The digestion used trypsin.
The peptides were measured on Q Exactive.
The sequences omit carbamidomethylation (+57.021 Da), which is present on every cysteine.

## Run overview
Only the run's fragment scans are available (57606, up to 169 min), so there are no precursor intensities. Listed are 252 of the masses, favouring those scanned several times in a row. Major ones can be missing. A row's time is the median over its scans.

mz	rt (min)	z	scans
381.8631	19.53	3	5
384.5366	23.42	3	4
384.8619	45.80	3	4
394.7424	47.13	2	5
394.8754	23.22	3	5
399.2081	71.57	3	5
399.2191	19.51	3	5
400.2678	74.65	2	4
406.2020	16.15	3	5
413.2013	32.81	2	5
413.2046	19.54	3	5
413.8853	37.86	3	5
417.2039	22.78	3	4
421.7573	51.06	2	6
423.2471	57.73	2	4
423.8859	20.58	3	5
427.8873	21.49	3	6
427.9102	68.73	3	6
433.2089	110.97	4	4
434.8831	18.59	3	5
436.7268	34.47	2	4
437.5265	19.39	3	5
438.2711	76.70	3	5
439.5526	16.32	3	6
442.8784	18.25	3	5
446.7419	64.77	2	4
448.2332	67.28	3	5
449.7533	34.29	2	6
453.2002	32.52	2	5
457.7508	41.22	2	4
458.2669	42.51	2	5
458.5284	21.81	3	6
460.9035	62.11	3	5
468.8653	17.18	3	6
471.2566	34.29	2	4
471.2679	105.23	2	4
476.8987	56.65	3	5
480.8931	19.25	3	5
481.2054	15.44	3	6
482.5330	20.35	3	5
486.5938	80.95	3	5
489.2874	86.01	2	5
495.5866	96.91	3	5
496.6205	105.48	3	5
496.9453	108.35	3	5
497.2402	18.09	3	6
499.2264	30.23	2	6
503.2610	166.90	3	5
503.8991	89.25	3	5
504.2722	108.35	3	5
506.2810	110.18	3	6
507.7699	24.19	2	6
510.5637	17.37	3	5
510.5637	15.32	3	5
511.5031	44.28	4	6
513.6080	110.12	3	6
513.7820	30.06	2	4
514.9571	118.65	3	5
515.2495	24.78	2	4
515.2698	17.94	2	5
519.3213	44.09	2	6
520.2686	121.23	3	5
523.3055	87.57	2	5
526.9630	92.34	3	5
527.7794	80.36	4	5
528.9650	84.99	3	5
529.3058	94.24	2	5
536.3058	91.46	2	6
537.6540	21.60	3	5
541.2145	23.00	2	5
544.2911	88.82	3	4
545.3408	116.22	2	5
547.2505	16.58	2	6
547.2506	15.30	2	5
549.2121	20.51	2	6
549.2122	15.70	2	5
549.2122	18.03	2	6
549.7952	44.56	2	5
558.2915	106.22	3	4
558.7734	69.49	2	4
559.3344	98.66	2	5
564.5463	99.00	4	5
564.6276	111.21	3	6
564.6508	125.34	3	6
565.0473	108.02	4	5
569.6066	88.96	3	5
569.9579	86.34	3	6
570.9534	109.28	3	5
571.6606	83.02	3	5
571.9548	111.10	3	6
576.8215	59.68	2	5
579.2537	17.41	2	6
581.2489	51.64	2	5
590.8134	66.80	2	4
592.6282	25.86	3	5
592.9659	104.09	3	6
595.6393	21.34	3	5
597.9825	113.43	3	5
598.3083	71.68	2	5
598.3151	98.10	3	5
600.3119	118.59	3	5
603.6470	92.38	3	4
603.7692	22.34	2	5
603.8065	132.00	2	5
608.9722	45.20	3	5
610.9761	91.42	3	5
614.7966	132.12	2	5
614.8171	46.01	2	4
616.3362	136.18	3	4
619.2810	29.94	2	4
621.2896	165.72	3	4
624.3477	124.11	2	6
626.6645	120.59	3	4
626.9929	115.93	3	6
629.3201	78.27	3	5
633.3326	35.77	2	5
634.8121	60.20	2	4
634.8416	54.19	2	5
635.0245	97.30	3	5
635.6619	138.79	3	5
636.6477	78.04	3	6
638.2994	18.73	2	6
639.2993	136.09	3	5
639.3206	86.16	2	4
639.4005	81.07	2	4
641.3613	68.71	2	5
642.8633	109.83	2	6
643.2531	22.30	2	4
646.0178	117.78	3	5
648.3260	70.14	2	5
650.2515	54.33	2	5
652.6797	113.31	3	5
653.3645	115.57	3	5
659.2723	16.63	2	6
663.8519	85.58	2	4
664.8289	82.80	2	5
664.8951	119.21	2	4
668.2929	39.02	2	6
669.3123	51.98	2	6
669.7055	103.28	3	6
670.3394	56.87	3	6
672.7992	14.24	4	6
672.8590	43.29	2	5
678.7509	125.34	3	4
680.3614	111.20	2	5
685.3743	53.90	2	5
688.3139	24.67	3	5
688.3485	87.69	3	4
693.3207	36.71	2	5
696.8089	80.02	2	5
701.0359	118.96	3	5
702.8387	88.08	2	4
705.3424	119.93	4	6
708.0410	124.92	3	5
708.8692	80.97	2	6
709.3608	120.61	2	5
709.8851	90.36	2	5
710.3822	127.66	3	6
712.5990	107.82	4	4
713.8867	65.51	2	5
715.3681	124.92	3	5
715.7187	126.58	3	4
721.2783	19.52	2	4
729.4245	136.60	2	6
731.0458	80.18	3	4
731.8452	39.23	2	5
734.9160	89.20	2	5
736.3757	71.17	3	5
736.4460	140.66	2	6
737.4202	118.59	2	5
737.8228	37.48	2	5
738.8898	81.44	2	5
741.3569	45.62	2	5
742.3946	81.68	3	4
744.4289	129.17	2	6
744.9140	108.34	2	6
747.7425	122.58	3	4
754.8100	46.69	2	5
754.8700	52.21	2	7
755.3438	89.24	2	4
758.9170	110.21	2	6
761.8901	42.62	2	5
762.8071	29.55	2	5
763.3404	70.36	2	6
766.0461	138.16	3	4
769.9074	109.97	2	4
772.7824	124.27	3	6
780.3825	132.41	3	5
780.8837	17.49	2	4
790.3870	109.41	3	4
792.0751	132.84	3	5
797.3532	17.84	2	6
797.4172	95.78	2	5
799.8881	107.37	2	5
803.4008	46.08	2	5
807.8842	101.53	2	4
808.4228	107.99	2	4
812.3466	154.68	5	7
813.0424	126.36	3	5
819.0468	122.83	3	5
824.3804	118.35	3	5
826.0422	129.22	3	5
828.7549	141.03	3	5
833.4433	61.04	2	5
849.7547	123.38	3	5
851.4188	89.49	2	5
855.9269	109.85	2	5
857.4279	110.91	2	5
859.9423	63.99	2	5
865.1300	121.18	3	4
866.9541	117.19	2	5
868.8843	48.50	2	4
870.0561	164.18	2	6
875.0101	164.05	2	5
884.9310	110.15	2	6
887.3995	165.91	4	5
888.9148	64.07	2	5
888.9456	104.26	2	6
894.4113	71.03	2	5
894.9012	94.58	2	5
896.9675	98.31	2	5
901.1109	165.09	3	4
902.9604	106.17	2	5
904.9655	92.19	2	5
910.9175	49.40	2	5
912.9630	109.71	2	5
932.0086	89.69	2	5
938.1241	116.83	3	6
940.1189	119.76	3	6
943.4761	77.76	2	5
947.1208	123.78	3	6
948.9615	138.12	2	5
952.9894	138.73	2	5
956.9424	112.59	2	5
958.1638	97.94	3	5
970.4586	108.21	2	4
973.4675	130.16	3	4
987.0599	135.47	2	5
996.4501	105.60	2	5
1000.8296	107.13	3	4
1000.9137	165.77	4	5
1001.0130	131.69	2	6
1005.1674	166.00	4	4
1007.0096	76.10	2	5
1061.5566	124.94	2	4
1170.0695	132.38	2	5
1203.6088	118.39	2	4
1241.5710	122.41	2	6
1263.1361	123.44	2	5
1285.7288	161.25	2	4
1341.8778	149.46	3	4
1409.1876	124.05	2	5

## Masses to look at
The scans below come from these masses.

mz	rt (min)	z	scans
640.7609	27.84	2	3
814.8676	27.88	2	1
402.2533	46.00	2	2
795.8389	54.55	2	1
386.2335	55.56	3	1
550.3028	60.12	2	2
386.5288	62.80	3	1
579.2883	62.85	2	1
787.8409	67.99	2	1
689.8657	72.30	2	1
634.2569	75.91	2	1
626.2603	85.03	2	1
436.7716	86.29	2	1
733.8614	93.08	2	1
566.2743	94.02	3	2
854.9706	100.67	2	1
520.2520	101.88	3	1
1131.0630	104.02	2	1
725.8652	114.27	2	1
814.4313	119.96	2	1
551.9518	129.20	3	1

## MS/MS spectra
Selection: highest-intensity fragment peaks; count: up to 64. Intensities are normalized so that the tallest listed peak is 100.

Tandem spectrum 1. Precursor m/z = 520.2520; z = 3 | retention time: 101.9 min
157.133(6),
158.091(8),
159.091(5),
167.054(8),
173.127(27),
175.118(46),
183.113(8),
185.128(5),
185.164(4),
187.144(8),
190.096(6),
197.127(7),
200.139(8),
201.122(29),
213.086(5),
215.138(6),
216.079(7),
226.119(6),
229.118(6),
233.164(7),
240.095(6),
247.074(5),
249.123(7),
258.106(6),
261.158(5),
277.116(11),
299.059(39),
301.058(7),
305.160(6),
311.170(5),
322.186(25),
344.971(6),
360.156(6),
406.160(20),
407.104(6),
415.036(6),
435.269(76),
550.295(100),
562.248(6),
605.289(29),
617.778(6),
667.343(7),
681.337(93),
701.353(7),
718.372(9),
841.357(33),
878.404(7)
Peaks accounted for:
- y1+, 175.118
- y2+, 322.186
- y3+, 435.269
- y4+, 550.295
- y5+, 681.337
- y6+, 841.357
- b2+, 200.139
- b5+, 605.289
- b6+, 718.372
- b7+, 878.404
- y1-NH3+, 158.091
- y2-NH3+, 305.160
- b2-NH3+, 183.113
- b6-NH3+, 701.353
- internal DL-CO, 201.122
- internal DL, 229.118
- internal LF-CO, 233.164
- internal MD, 247.074
- internal FE-CO, 249.123
- internal LF, 261.158
- internal FE, 277.116
- internal MDL, 360.156
- internal FEE, 406.160
- internal CMD, 407.104
Proposed peptide: AKFEELCMDLFR, 99%

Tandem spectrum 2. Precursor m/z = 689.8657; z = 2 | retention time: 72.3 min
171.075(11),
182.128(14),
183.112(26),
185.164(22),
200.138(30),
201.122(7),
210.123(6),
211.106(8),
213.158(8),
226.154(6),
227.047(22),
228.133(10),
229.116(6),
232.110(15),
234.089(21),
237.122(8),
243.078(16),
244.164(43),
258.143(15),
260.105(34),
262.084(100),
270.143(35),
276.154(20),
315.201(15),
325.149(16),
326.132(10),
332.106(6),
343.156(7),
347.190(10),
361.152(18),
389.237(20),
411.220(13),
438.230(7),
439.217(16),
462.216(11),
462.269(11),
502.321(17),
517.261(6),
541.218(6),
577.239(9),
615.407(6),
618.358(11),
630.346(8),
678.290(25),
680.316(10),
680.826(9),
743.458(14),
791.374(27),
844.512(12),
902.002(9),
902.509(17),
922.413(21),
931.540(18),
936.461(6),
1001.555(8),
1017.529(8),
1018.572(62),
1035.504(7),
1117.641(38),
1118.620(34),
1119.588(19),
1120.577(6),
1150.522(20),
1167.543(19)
Peaks accounted for: no assignments
Proposed peptide: no reliable match

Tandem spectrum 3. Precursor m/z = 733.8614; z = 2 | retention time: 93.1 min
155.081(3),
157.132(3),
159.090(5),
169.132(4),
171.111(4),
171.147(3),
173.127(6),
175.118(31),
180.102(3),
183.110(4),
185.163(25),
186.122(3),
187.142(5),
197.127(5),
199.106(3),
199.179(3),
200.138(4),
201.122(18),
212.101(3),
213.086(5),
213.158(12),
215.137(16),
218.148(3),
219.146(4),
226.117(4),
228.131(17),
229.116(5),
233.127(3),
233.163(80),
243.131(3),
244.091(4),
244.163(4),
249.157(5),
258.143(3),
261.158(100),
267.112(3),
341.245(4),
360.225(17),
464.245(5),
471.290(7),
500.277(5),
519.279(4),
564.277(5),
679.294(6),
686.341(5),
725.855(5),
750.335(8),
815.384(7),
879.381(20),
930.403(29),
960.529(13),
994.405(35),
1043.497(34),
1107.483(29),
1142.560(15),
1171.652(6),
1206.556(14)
Peaks accounted for:
- y1+, 175.118
- y4+, 564.277
- y5+, 679.294
- y6+, 750.335
- y7+, 879.381
- y8+, 994.405
- y9+, 1107.483
- y10+, 1206.556
- b2+, 261.158
- b3+, 360.225
- y4-CH4SO+, 500.277
- y6-CH4SO+, 686.341
- y7-CH4SO+, 815.384
- y8-CH4SO+, 930.403
- y9-CH4SO+, 1043.497
- y10-CH4SO+, 1142.560
- a2+, 233.163
- internal LV-CO, 185.163
- internal LD-CO, 201.122
- internal LV, 213.158
- internal LD, 229.116
Proposed peptide: FLVLDEADEM(ox)LR, 99%

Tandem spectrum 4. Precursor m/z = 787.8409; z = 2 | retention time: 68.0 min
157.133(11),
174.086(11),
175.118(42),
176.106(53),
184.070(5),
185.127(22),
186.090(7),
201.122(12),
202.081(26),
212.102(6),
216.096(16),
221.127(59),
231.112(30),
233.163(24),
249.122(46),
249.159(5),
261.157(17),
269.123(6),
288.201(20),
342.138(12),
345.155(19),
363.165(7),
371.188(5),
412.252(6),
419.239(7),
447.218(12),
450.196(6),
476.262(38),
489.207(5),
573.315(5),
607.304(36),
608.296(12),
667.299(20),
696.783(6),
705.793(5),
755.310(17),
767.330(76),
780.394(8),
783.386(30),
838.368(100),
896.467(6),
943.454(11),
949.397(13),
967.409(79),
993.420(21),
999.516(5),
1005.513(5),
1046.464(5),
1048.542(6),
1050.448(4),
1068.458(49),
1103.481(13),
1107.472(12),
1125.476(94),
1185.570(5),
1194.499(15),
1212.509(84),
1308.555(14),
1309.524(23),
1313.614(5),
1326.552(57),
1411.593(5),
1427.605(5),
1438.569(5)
Peaks accounted for:
- y1+, 175.118
- y2+, 288.201
- y3+, 419.239
- y4+, 476.262
- y5+, 607.304
- y6+, 767.330
- y7+, 838.368
- y8+, 967.409
- y9+, 1068.458
- y10+, 1125.476
- y11+, 1212.509
- y12+, 1326.552
- y13+, 1427.605
- b2+, 249.122
- b3+, 363.165
- b4+, 450.196
- y8-H2O+, 949.397
- y9-H2O+, 1050.448
- y10-H2O+, 1107.472
- y11-H2O+, 1194.499
- y12-NH3+, 1309.524
- y13-NH3++, 705.793
- b2-H2O+, 231.112
- b3-H2O+, 345.155
- b5-H2O+, 489.207
- a2+, 221.127
- internal NS-CO, 174.086
- internal NS-H2O, 184.070
- internal NS, 202.081
- internal TN, 216.096
Proposed peptide: FTNSGTEACMGMLR, 99%

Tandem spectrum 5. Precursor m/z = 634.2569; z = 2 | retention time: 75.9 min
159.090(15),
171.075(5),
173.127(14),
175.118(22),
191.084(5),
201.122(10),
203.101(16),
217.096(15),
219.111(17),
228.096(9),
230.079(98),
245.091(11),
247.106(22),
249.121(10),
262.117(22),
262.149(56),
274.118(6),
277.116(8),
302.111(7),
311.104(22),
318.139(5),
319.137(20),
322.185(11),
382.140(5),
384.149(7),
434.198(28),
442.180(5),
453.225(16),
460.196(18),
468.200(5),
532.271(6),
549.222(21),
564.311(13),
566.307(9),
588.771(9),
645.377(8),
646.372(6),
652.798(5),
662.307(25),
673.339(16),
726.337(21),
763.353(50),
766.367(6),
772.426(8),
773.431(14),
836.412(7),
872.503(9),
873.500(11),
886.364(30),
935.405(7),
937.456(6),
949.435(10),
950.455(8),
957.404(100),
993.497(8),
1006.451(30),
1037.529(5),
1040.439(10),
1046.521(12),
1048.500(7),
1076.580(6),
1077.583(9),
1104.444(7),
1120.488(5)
Peaks accounted for:
- y1+, 175.118
- y2+, 322.185
- y3+, 453.225
- y4+, 566.307
- y5+, 726.337
- y6+, 886.364
- y7+, 957.404
- y8+, 1104.444
- b2+, 311.104
- b3+, 382.140
- y8-CH4SO+, 1040.439
- b2-CH4SO+, 247.106
Proposed peptide: YM(ox)ACCLMFR, 99%
Likely also present: FNGWTLDGDSR [z=2] - b2+ 262.117, y2+ 262.149, b3+ 319.137, y4+ 434.198, y5+ 549.222, y6+ 662.307, y7+ 763.353, y8+ 949.435, y9+ 1006.451, y10+ 1120.488

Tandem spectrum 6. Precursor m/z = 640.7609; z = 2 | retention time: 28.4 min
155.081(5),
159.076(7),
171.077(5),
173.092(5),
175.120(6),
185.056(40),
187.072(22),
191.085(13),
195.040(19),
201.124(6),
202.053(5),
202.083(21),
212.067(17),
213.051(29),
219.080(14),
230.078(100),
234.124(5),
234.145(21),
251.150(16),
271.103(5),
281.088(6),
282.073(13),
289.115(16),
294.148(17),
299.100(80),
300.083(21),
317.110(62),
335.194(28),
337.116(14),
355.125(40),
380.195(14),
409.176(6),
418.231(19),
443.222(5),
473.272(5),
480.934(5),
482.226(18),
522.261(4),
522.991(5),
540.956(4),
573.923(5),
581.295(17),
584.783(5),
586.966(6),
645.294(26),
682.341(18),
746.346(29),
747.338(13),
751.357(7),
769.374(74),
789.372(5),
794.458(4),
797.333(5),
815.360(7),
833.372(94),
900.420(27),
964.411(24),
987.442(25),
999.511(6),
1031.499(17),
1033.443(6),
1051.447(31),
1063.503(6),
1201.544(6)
Peaks accounted for:
- y2+, 234.145
- y3+, 335.194
- y4+, 482.226
- y5+, 645.294
- y6+, 746.346
- y7+, 833.372
- y8+, 964.411
- y9+, 1051.447
- b2+, 230.078
- b3+, 317.110
- y4-CH4SO+, 418.231
- y5-CH4SO+, 581.295
- y6-CH4SO+, 682.341
- y7-CH4SO+, 769.374
- y7-H2O+, 815.360
- y8-CH4SO+, 900.420
- y9-CH4SO+, 987.442
- y9-H2O+, 1033.443
- b2-H2O+, 212.067
- b2-NH3+, 213.051
- b3-H2O+, 299.100
- b3-NH3+, 300.083
- a2+, 202.083
- a3+, 289.115
- internal SM-CO, 191.085
- internal SM, 219.080
Proposed peptide: DNSMSTYM(ox)TSK, 99%

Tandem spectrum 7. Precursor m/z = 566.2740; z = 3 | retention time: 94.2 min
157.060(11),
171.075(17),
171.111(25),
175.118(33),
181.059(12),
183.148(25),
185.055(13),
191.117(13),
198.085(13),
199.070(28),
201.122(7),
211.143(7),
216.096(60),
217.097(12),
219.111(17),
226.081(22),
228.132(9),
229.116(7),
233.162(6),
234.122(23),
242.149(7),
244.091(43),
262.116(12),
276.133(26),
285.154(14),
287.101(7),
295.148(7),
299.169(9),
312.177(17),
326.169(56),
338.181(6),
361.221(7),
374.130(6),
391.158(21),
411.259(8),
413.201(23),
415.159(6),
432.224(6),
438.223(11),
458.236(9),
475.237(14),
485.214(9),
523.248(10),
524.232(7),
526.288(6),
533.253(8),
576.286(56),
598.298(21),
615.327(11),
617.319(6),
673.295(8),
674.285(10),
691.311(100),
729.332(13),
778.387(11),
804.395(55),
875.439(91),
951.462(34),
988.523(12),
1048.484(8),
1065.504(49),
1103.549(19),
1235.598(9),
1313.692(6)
Peaks accounted for:
- y1+, 175.118
- y2+, 312.177
- y3+, 475.237
- y4+, 576.286
- y5+, 691.311
- y6+, 804.395
- y7+, 951.462
- y8+, 1065.504
- y8++, 533.253
- y10+, 1235.598
- b2+, 244.091
- b3+, 391.158
- y2-NH3+, 295.148
- y5-H2O+, 673.295
- y5-NH3+, 674.285
- y8-NH3+, 1048.484
- b2-H2O+, 226.081
- b3-NH3+, 374.130
- a2+, 216.096
- internal GI, 171.111
- internal FA-CO, 191.117
- internal ID-CO, 201.122
- internal FA, 219.111
- internal IN, 228.132
- internal ID, 229.116
- internal NF-CO, 234.122
- internal AGI, 242.149
- internal NF, 262.116
- internal FAG, 276.133
- internal GIN, 285.154
- internal GINF, 432.224
Proposed peptide: NEFAGINFIDTYHR, 99%

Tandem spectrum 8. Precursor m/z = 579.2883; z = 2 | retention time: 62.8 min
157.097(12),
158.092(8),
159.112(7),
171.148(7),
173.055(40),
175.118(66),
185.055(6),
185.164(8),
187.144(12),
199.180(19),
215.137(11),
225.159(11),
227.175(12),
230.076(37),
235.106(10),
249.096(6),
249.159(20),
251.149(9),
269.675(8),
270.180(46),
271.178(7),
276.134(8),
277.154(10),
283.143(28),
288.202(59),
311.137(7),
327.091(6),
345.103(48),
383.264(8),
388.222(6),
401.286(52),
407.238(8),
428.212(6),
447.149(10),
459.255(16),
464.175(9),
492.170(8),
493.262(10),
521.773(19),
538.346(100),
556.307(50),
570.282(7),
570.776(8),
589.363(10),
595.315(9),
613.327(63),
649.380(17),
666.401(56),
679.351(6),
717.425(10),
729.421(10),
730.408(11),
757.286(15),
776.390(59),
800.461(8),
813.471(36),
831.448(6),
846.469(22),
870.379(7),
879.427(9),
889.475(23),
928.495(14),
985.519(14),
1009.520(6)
Peaks accounted for:
- y1+, 175.118
- y2+, 288.202
- y3+, 401.286
- y4+, 538.346
- y5+, 666.401
- y6+, 813.471
- y6++, 407.238
- y7+, 928.495
- y8+, 985.519
- y8++, 493.262
- y9++, 521.773
- b2+, 173.055
- b3+, 230.076
- b4+, 345.103
- b5+, 492.170
- b7+, 757.286
- b8+, 870.379
- y1-NH3+, 158.092
- y2-NH3+, 271.178
- y5-NH3+, 649.380
- b4-H2O+, 327.091
- a5+, 464.175
- prec-H2O++, 570.282
- prec-NH3++, 570.776
- internal IL-CO, 199.180
- internal IL, 227.175
- internal HI, 251.149
- internal FQ, 276.134
Proposed peptide: DGGDFQHILR, 99%

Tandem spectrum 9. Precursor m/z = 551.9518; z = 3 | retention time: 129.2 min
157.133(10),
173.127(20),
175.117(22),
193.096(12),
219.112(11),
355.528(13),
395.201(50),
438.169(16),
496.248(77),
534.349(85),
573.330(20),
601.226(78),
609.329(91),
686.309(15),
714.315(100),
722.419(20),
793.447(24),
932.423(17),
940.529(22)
Peaks accounted for:
- y1+, 175.117
- y3+, 395.201
- y4+, 496.248
- y5+, 609.329
- y6+, 722.419
- y7+, 793.447
- y8+, 940.529
- b5+, 438.169
- b6+, 601.226
- b7+, 714.315
- b9+, 932.423
- internal FA, 219.112
Proposed peptide: HGGADYIFALLTGYR, 99%

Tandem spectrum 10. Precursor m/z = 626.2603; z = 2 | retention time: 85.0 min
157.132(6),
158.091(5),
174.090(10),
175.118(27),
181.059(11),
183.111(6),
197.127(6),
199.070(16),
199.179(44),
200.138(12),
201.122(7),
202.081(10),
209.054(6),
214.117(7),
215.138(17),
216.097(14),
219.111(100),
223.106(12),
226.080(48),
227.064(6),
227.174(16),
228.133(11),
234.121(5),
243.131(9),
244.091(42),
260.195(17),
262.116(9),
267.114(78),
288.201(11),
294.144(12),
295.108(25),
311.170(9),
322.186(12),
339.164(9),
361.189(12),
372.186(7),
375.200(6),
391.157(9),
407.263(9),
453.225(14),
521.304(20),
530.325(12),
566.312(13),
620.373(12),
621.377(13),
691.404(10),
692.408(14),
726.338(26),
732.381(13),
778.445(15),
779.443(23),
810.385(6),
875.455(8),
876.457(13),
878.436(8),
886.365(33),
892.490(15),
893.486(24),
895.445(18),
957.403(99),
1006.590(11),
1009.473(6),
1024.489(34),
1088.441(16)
Compared with scan 5, the neutral mass is about 15.99 Da lighter. Shared peaks include that scan's y1+, y2+, y3+, y4+, y5+, y6+ and y7+. Moved by the same mass: scan 5's b2+ to 295.108, y8+ to 1088.441.
Peaks accounted for:
- y1+, 175.118
- y2+, 322.186
- y3+, 453.225
- y4+, 566.312
- y5+, 726.338
- y6+, 886.365
- y7+, 957.403
- y8+, 1088.441
- b2+, 295.108
- y1-NH3+, 158.091
- a2+, 267.114
Proposed peptide: YMACCLMFR, 99%

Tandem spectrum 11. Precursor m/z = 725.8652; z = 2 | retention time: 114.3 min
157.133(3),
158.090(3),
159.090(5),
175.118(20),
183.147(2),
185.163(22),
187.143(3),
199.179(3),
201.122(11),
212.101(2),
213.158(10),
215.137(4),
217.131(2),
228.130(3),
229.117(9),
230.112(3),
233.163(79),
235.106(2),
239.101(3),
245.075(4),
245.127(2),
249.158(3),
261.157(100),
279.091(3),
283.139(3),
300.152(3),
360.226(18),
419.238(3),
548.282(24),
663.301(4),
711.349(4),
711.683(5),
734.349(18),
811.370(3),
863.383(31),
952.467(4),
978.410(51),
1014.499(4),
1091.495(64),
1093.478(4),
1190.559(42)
Against scan 3, the neutral mass is about 15.99 Da lighter. Recurring here: that scan's b2+, b3+ and y1+. Shifted by that mass: that scan's y4+ to 548.282, y5+ to 663.301, y6+ to 734.349, y7+ to 863.383, y8+ to 978.410.
Peaks accounted for:
- y1+, 175.118
- y3+, 419.238
- y4+, 548.282
- y5+, 663.301
- y6+, 734.349
- y7+, 863.383
- y8+, 978.410
- y9+, 1091.495
- y10+, 1190.559
- b2+, 261.157
- b3+, 360.226
- y1-NH3+, 158.090
- a2+, 233.163
- internal LV-CO, 185.163
- internal LD-CO, 201.122
- internal LV, 213.158
- internal LD, 229.117
- internal DE, 245.075
Proposed peptide: FLVLDEADEMLR, 99%

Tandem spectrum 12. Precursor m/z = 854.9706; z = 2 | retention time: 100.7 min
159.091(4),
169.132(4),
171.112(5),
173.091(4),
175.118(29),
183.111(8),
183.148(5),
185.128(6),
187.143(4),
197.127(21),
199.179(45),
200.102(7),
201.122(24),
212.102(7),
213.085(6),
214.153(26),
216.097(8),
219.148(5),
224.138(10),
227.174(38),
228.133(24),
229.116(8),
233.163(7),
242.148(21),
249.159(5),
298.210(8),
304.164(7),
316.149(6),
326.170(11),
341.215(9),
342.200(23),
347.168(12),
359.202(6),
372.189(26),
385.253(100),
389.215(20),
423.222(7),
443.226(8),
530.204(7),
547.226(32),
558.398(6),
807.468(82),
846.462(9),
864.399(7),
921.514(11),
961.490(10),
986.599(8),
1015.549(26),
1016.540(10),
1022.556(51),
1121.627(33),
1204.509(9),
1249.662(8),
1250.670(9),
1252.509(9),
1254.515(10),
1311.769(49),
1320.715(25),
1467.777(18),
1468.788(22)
Peaks accounted for:
- y1+, 175.118
- y3+, 385.253
- y7+, 807.468
- y8+, 921.514
- y9+, 1022.556
- y10+, 1121.627
- y12+, 1320.715
- y13+, 1467.777
- b2+, 242.148
- b3+, 389.215
- b2-H2O+, 224.138
- b3-NH3+, 372.189
- b4-NH3+, 443.226
- a2+, 214.153
- prec-NH3++, 846.462
- internal VT-H2O, 183.111
- internal AQ, 200.102
- internal VT, 201.122
- internal NP, 212.102
- internal DP, 213.085
- internal TN, 216.097
- internal QV, 228.133
- internal ID, 229.116
- internal PID, 326.170
- internal FAQ, 347.168
- internal PPID, 423.222
- y13+ isotope, 1468.788
Proposed peptide: QLFAQVTNPPIDPLR, 99%

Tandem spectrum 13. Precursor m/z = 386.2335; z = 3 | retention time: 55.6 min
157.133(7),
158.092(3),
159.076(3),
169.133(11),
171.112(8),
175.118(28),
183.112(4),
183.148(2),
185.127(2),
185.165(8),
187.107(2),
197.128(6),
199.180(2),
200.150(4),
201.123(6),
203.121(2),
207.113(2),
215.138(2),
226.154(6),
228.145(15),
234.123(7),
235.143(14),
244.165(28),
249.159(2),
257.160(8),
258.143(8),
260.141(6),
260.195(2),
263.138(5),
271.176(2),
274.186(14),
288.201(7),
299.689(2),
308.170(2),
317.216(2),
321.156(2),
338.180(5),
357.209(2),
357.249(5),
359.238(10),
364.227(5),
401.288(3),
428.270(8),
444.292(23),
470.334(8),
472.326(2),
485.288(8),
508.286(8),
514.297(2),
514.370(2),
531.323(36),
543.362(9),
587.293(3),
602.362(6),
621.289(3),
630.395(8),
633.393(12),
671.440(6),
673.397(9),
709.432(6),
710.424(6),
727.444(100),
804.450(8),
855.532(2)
Peaks accounted for:
- y1+, 175.118
- y2+, 274.186
- y4+, 444.292
- y5+, 531.323
- y6+, 630.395
- y7+, 727.444
- y7++, 364.227
- y8+, 855.532
- y8++, 428.270
- b2+, 171.112
- y1-NH3+, 158.092
- y2-NH3+, 257.160
- y5-NH3+, 514.297
- y7-H2O+, 709.432
- y7-NH3+, 710.424
- b4-NH3++, 207.113
- internal PV-CO, 169.133
- internal VS, 187.107
- internal PV, 197.128
- internal KP, 226.154
- internal SGI, 258.143
- internal MK, 260.141
- internal VSGI, 357.209
Proposed peptide: LGMKPVSGIVR, 99%

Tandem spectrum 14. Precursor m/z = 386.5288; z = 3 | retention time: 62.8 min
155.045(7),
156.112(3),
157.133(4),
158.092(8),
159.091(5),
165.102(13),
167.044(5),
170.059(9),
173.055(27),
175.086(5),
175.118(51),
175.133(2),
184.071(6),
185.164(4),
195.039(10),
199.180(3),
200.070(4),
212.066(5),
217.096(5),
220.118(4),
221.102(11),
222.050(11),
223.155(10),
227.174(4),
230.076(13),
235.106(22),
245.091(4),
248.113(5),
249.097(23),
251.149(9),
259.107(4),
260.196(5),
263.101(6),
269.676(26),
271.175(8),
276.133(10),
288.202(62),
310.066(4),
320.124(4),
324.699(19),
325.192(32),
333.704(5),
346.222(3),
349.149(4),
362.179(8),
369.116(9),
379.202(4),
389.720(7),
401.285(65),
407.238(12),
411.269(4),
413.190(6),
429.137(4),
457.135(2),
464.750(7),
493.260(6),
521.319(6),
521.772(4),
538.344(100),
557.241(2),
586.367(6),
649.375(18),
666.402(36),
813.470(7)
Same neutral mass as scan 8, in a different charge state and at about the same time. The peaks in common include that scan's y2+, y3+, y4+, y5+, y6+, y6++, y8++ and y9++.
Peaks accounted for:
- y1+, 175.118
- y2+, 288.202
- y3+, 401.285
- y4+, 538.344
- y4++, 269.676
- y5+, 666.402
- y5++, 333.704
- y6+, 813.470
- y6++, 407.238
- y7++, 464.750
- y8++, 493.260
- y9++, 521.772
- b2+, 173.055
- b3+, 230.076
- y1-NH3+, 158.092
- y2-NH3+, 271.175
- y4-NH3+, 521.319
- y5-NH3+, 649.375
- y5-NH3++, 325.192
- b2-H2O+, 155.045
- b3-H2O+, 212.066
- internal IL-CO, 199.180
- internal HI-CO, 223.155
- internal IL, 227.174
- internal DF-CO, 235.106
- internal HI, 251.149
- internal DF, 263.101
- internal FQ, 276.133
- internal GDF, 320.124
- internal FQH, 413.190
Proposed peptide: DGGDFQHILR, 99%

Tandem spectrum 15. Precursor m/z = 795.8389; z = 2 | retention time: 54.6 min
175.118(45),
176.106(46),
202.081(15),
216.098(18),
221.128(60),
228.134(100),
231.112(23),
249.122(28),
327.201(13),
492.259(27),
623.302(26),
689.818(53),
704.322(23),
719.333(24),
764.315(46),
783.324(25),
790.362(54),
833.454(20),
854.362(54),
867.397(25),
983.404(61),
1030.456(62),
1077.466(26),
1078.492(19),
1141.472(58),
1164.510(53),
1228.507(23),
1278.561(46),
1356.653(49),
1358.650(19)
Relative to scan 4, the neutral mass is about 16.00 Da heavier. Recurring here: that scan's b2+ and y1+. Shifted by that mass: scan 4's y4+ to 492.259, y5+ to 623.302, y6+ to 783.324, y7+ to 854.362, y8+ to 983.404.
Peaks accounted for:
- y1+, 175.118
- y4+, 492.259
- y5+, 623.302
- y6+, 783.324
- y7+, 854.362
- y8+, 983.404
- y10+, 1141.472
- y11+, 1228.507
- b2+, 249.122
- y6-CH4SO+, 719.333
- y7-CH4SO+, 790.362
- y11-CH4SO+, 1164.510
- b2-H2O+, 231.112
- a2+, 221.128
Proposed peptide: FTNSGTEACMGM(ox)LR, 90% / FTNSGTEACM(ox)GMLR, 5%

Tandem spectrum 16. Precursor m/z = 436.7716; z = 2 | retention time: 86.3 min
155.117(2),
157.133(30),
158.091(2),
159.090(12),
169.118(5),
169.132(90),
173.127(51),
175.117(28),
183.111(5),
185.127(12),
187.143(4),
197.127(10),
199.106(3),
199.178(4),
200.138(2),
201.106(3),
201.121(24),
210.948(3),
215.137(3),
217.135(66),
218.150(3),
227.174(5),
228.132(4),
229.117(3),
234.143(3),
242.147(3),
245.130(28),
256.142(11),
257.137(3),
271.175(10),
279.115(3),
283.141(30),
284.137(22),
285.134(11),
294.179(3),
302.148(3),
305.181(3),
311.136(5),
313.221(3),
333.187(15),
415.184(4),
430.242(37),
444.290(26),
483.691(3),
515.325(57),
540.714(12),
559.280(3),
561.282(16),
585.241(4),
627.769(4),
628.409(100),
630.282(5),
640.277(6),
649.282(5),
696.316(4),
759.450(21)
Peaks accounted for: no assignments
Proposed peptide: no peptide assigned

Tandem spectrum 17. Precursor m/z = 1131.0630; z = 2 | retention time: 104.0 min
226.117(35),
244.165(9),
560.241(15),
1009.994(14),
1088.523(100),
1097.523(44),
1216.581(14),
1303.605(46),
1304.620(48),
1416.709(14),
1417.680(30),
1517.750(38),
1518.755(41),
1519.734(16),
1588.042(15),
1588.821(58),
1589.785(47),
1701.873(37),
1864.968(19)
Peaks accounted for:
- y10+, 1088.523
- y11+, 1216.581
- y12+, 1303.605
- y13+, 1416.709
- y14+, 1517.750
- y15+, 1588.821
- y16+, 1701.873
- y17+, 1864.968
- b6+, 560.241
- internal PQ, 226.117
- y12+ isotope, 1304.620
- y14+ isotope, 1518.755
Proposed peptide: GGGPQYLATLSQPAGSVQGWMR, 90%

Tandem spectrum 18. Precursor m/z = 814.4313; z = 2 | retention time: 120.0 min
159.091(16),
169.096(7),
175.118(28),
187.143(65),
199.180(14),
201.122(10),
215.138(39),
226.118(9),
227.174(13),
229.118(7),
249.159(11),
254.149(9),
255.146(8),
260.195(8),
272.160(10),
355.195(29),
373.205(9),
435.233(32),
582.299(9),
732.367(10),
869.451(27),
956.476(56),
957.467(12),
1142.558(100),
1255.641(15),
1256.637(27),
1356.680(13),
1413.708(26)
Peaks accounted for:
- y1+, 175.118
- y3+, 435.233
- y4+, 582.299
- y7+, 869.451
- y8+, 956.476
- y9+, 1142.558
- y10+, 1255.641
- y11+, 1356.680
- y12+, 1413.708
- b2+, 215.138
- b3+, 272.160
- b4+, 373.205
- b3-H2O+, 254.149
- b4-H2O+, 355.195
- a2+, 187.143
- internal SL, 201.122
- W immonium, 159.091
Proposed peptide: TLGTIWSSSLFPYR, 99%

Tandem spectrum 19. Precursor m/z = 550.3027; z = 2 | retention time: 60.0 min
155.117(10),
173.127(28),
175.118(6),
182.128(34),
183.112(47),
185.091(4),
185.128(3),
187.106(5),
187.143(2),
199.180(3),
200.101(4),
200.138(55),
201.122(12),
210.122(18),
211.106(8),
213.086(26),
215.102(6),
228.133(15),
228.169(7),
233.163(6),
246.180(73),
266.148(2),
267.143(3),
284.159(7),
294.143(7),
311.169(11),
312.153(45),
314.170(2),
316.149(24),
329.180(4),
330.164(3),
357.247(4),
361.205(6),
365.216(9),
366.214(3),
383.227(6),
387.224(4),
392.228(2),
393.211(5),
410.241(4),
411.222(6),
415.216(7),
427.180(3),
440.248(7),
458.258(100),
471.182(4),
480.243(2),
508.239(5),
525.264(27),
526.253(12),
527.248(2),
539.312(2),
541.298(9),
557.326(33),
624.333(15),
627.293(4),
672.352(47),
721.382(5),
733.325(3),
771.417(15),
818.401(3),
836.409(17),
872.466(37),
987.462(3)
Peaks accounted for:
- y2+, 246.180
- y3+, 361.205
- y4+, 458.258
- y5+, 557.326
- y6+, 672.352
- y7+, 771.417
- y8+, 872.466
- b2+, 228.133
- b3+, 329.180
- y2-H2O+, 228.169
- y4-H2O+, 440.248
- y5-H2O+, 539.312
- b2-H2O+, 210.122
- b2-NH3+, 211.106
- b3-H2O+, 311.169
- b3-NH3+, 312.153
- b4-H2O+, 410.241
- b4-NH3+, 411.222
- b5-H2O+, 525.264
- b6-H2O+, 624.333
- b7-H2O+, 721.382
- b8-H2O+, 836.409
- a2+, 200.138
- prec-H2O++, 541.298
- internal VT-CO, 173.127
- internal VT-H2O, 183.112
- internal PD-CO, 185.091
- internal VD-CO, 187.106
- internal VT, 201.122
- internal PD, 213.086
- internal VD, 215.102
- internal VDV, 314.170
- internal TVD, 316.149
- internal VTVD, 415.216
- internal DVPD, 427.180
Proposed peptide: QVTVDVPDVK, 99%

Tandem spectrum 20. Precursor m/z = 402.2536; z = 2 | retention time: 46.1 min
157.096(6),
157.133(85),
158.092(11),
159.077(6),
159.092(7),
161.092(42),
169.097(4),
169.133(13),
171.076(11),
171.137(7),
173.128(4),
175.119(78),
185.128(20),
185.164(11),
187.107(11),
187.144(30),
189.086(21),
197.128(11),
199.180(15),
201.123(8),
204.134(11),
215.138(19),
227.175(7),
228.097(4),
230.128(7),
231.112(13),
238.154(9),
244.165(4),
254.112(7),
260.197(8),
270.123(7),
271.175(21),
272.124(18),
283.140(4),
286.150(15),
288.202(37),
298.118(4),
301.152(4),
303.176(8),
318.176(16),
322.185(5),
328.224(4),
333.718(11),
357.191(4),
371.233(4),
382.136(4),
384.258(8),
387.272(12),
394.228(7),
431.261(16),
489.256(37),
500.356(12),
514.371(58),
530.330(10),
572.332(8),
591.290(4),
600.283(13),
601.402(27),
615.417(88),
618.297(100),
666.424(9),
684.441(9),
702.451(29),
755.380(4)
Peaks accounted for: no assignments
Proposed peptide: not identified

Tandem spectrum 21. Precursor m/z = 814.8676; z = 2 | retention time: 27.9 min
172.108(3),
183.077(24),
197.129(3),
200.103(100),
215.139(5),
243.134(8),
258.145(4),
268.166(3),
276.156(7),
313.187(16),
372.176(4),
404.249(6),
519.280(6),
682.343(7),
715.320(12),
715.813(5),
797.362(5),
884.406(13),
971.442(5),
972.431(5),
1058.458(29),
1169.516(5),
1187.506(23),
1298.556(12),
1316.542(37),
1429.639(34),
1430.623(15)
Peaks accounted for:
- y2+, 276.156
- y3+, 404.249
- y4+, 519.280
- y5+, 682.343
- y6+, 797.362
- y7+, 884.406
- y8+, 971.442
- y9+, 1058.458
- y10+, 1187.506
- y11+, 1316.542
- y12+, 1429.639
- y12++, 715.320
- b2+, 200.103
- b3+, 313.187
- y2-H2O+, 258.145
- y10-H2O+, 1169.516
- y11-H2O+, 1298.556
- b2-NH3+, 183.077
- a2+, 172.108
- internal IE-CO, 215.139
- internal IE, 243.134
- internal IEE, 372.176
Proposed peptide: AQIEESSSDYDKEK, 99%

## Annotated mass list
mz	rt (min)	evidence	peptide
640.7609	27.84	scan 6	DNSMSTYM(ox)TSK
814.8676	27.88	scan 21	AQIEESSSDYDKEK
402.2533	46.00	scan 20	unknown
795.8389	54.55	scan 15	FTNSGTEACMGM(ox)LR (site uncertain)
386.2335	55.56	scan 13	LGMKPVSGIVR
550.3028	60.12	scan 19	QVTVDVPDVK
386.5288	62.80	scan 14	DGGDFQHILR
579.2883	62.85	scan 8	DGGDFQHILR
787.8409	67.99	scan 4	FTNSGTEACMGMLR
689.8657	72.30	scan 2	unknown
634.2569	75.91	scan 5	YM(ox)ACCLMFR
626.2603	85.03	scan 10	YMACCLMFR
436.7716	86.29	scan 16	unknown
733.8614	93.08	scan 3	FLVLDEADEM(ox)LR
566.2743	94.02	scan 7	NEFAGINFIDTYHR
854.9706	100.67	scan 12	QLFAQVTNPPIDPLR
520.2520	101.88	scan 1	AKFEELCMDLFR
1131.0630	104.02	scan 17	GGGPQYLATLSQPAGSVQGWMR
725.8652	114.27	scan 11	FLVLDEADEMLR
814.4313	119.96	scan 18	TLGTIWSSSLFPYR
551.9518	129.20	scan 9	HGGADYIFALLTGYR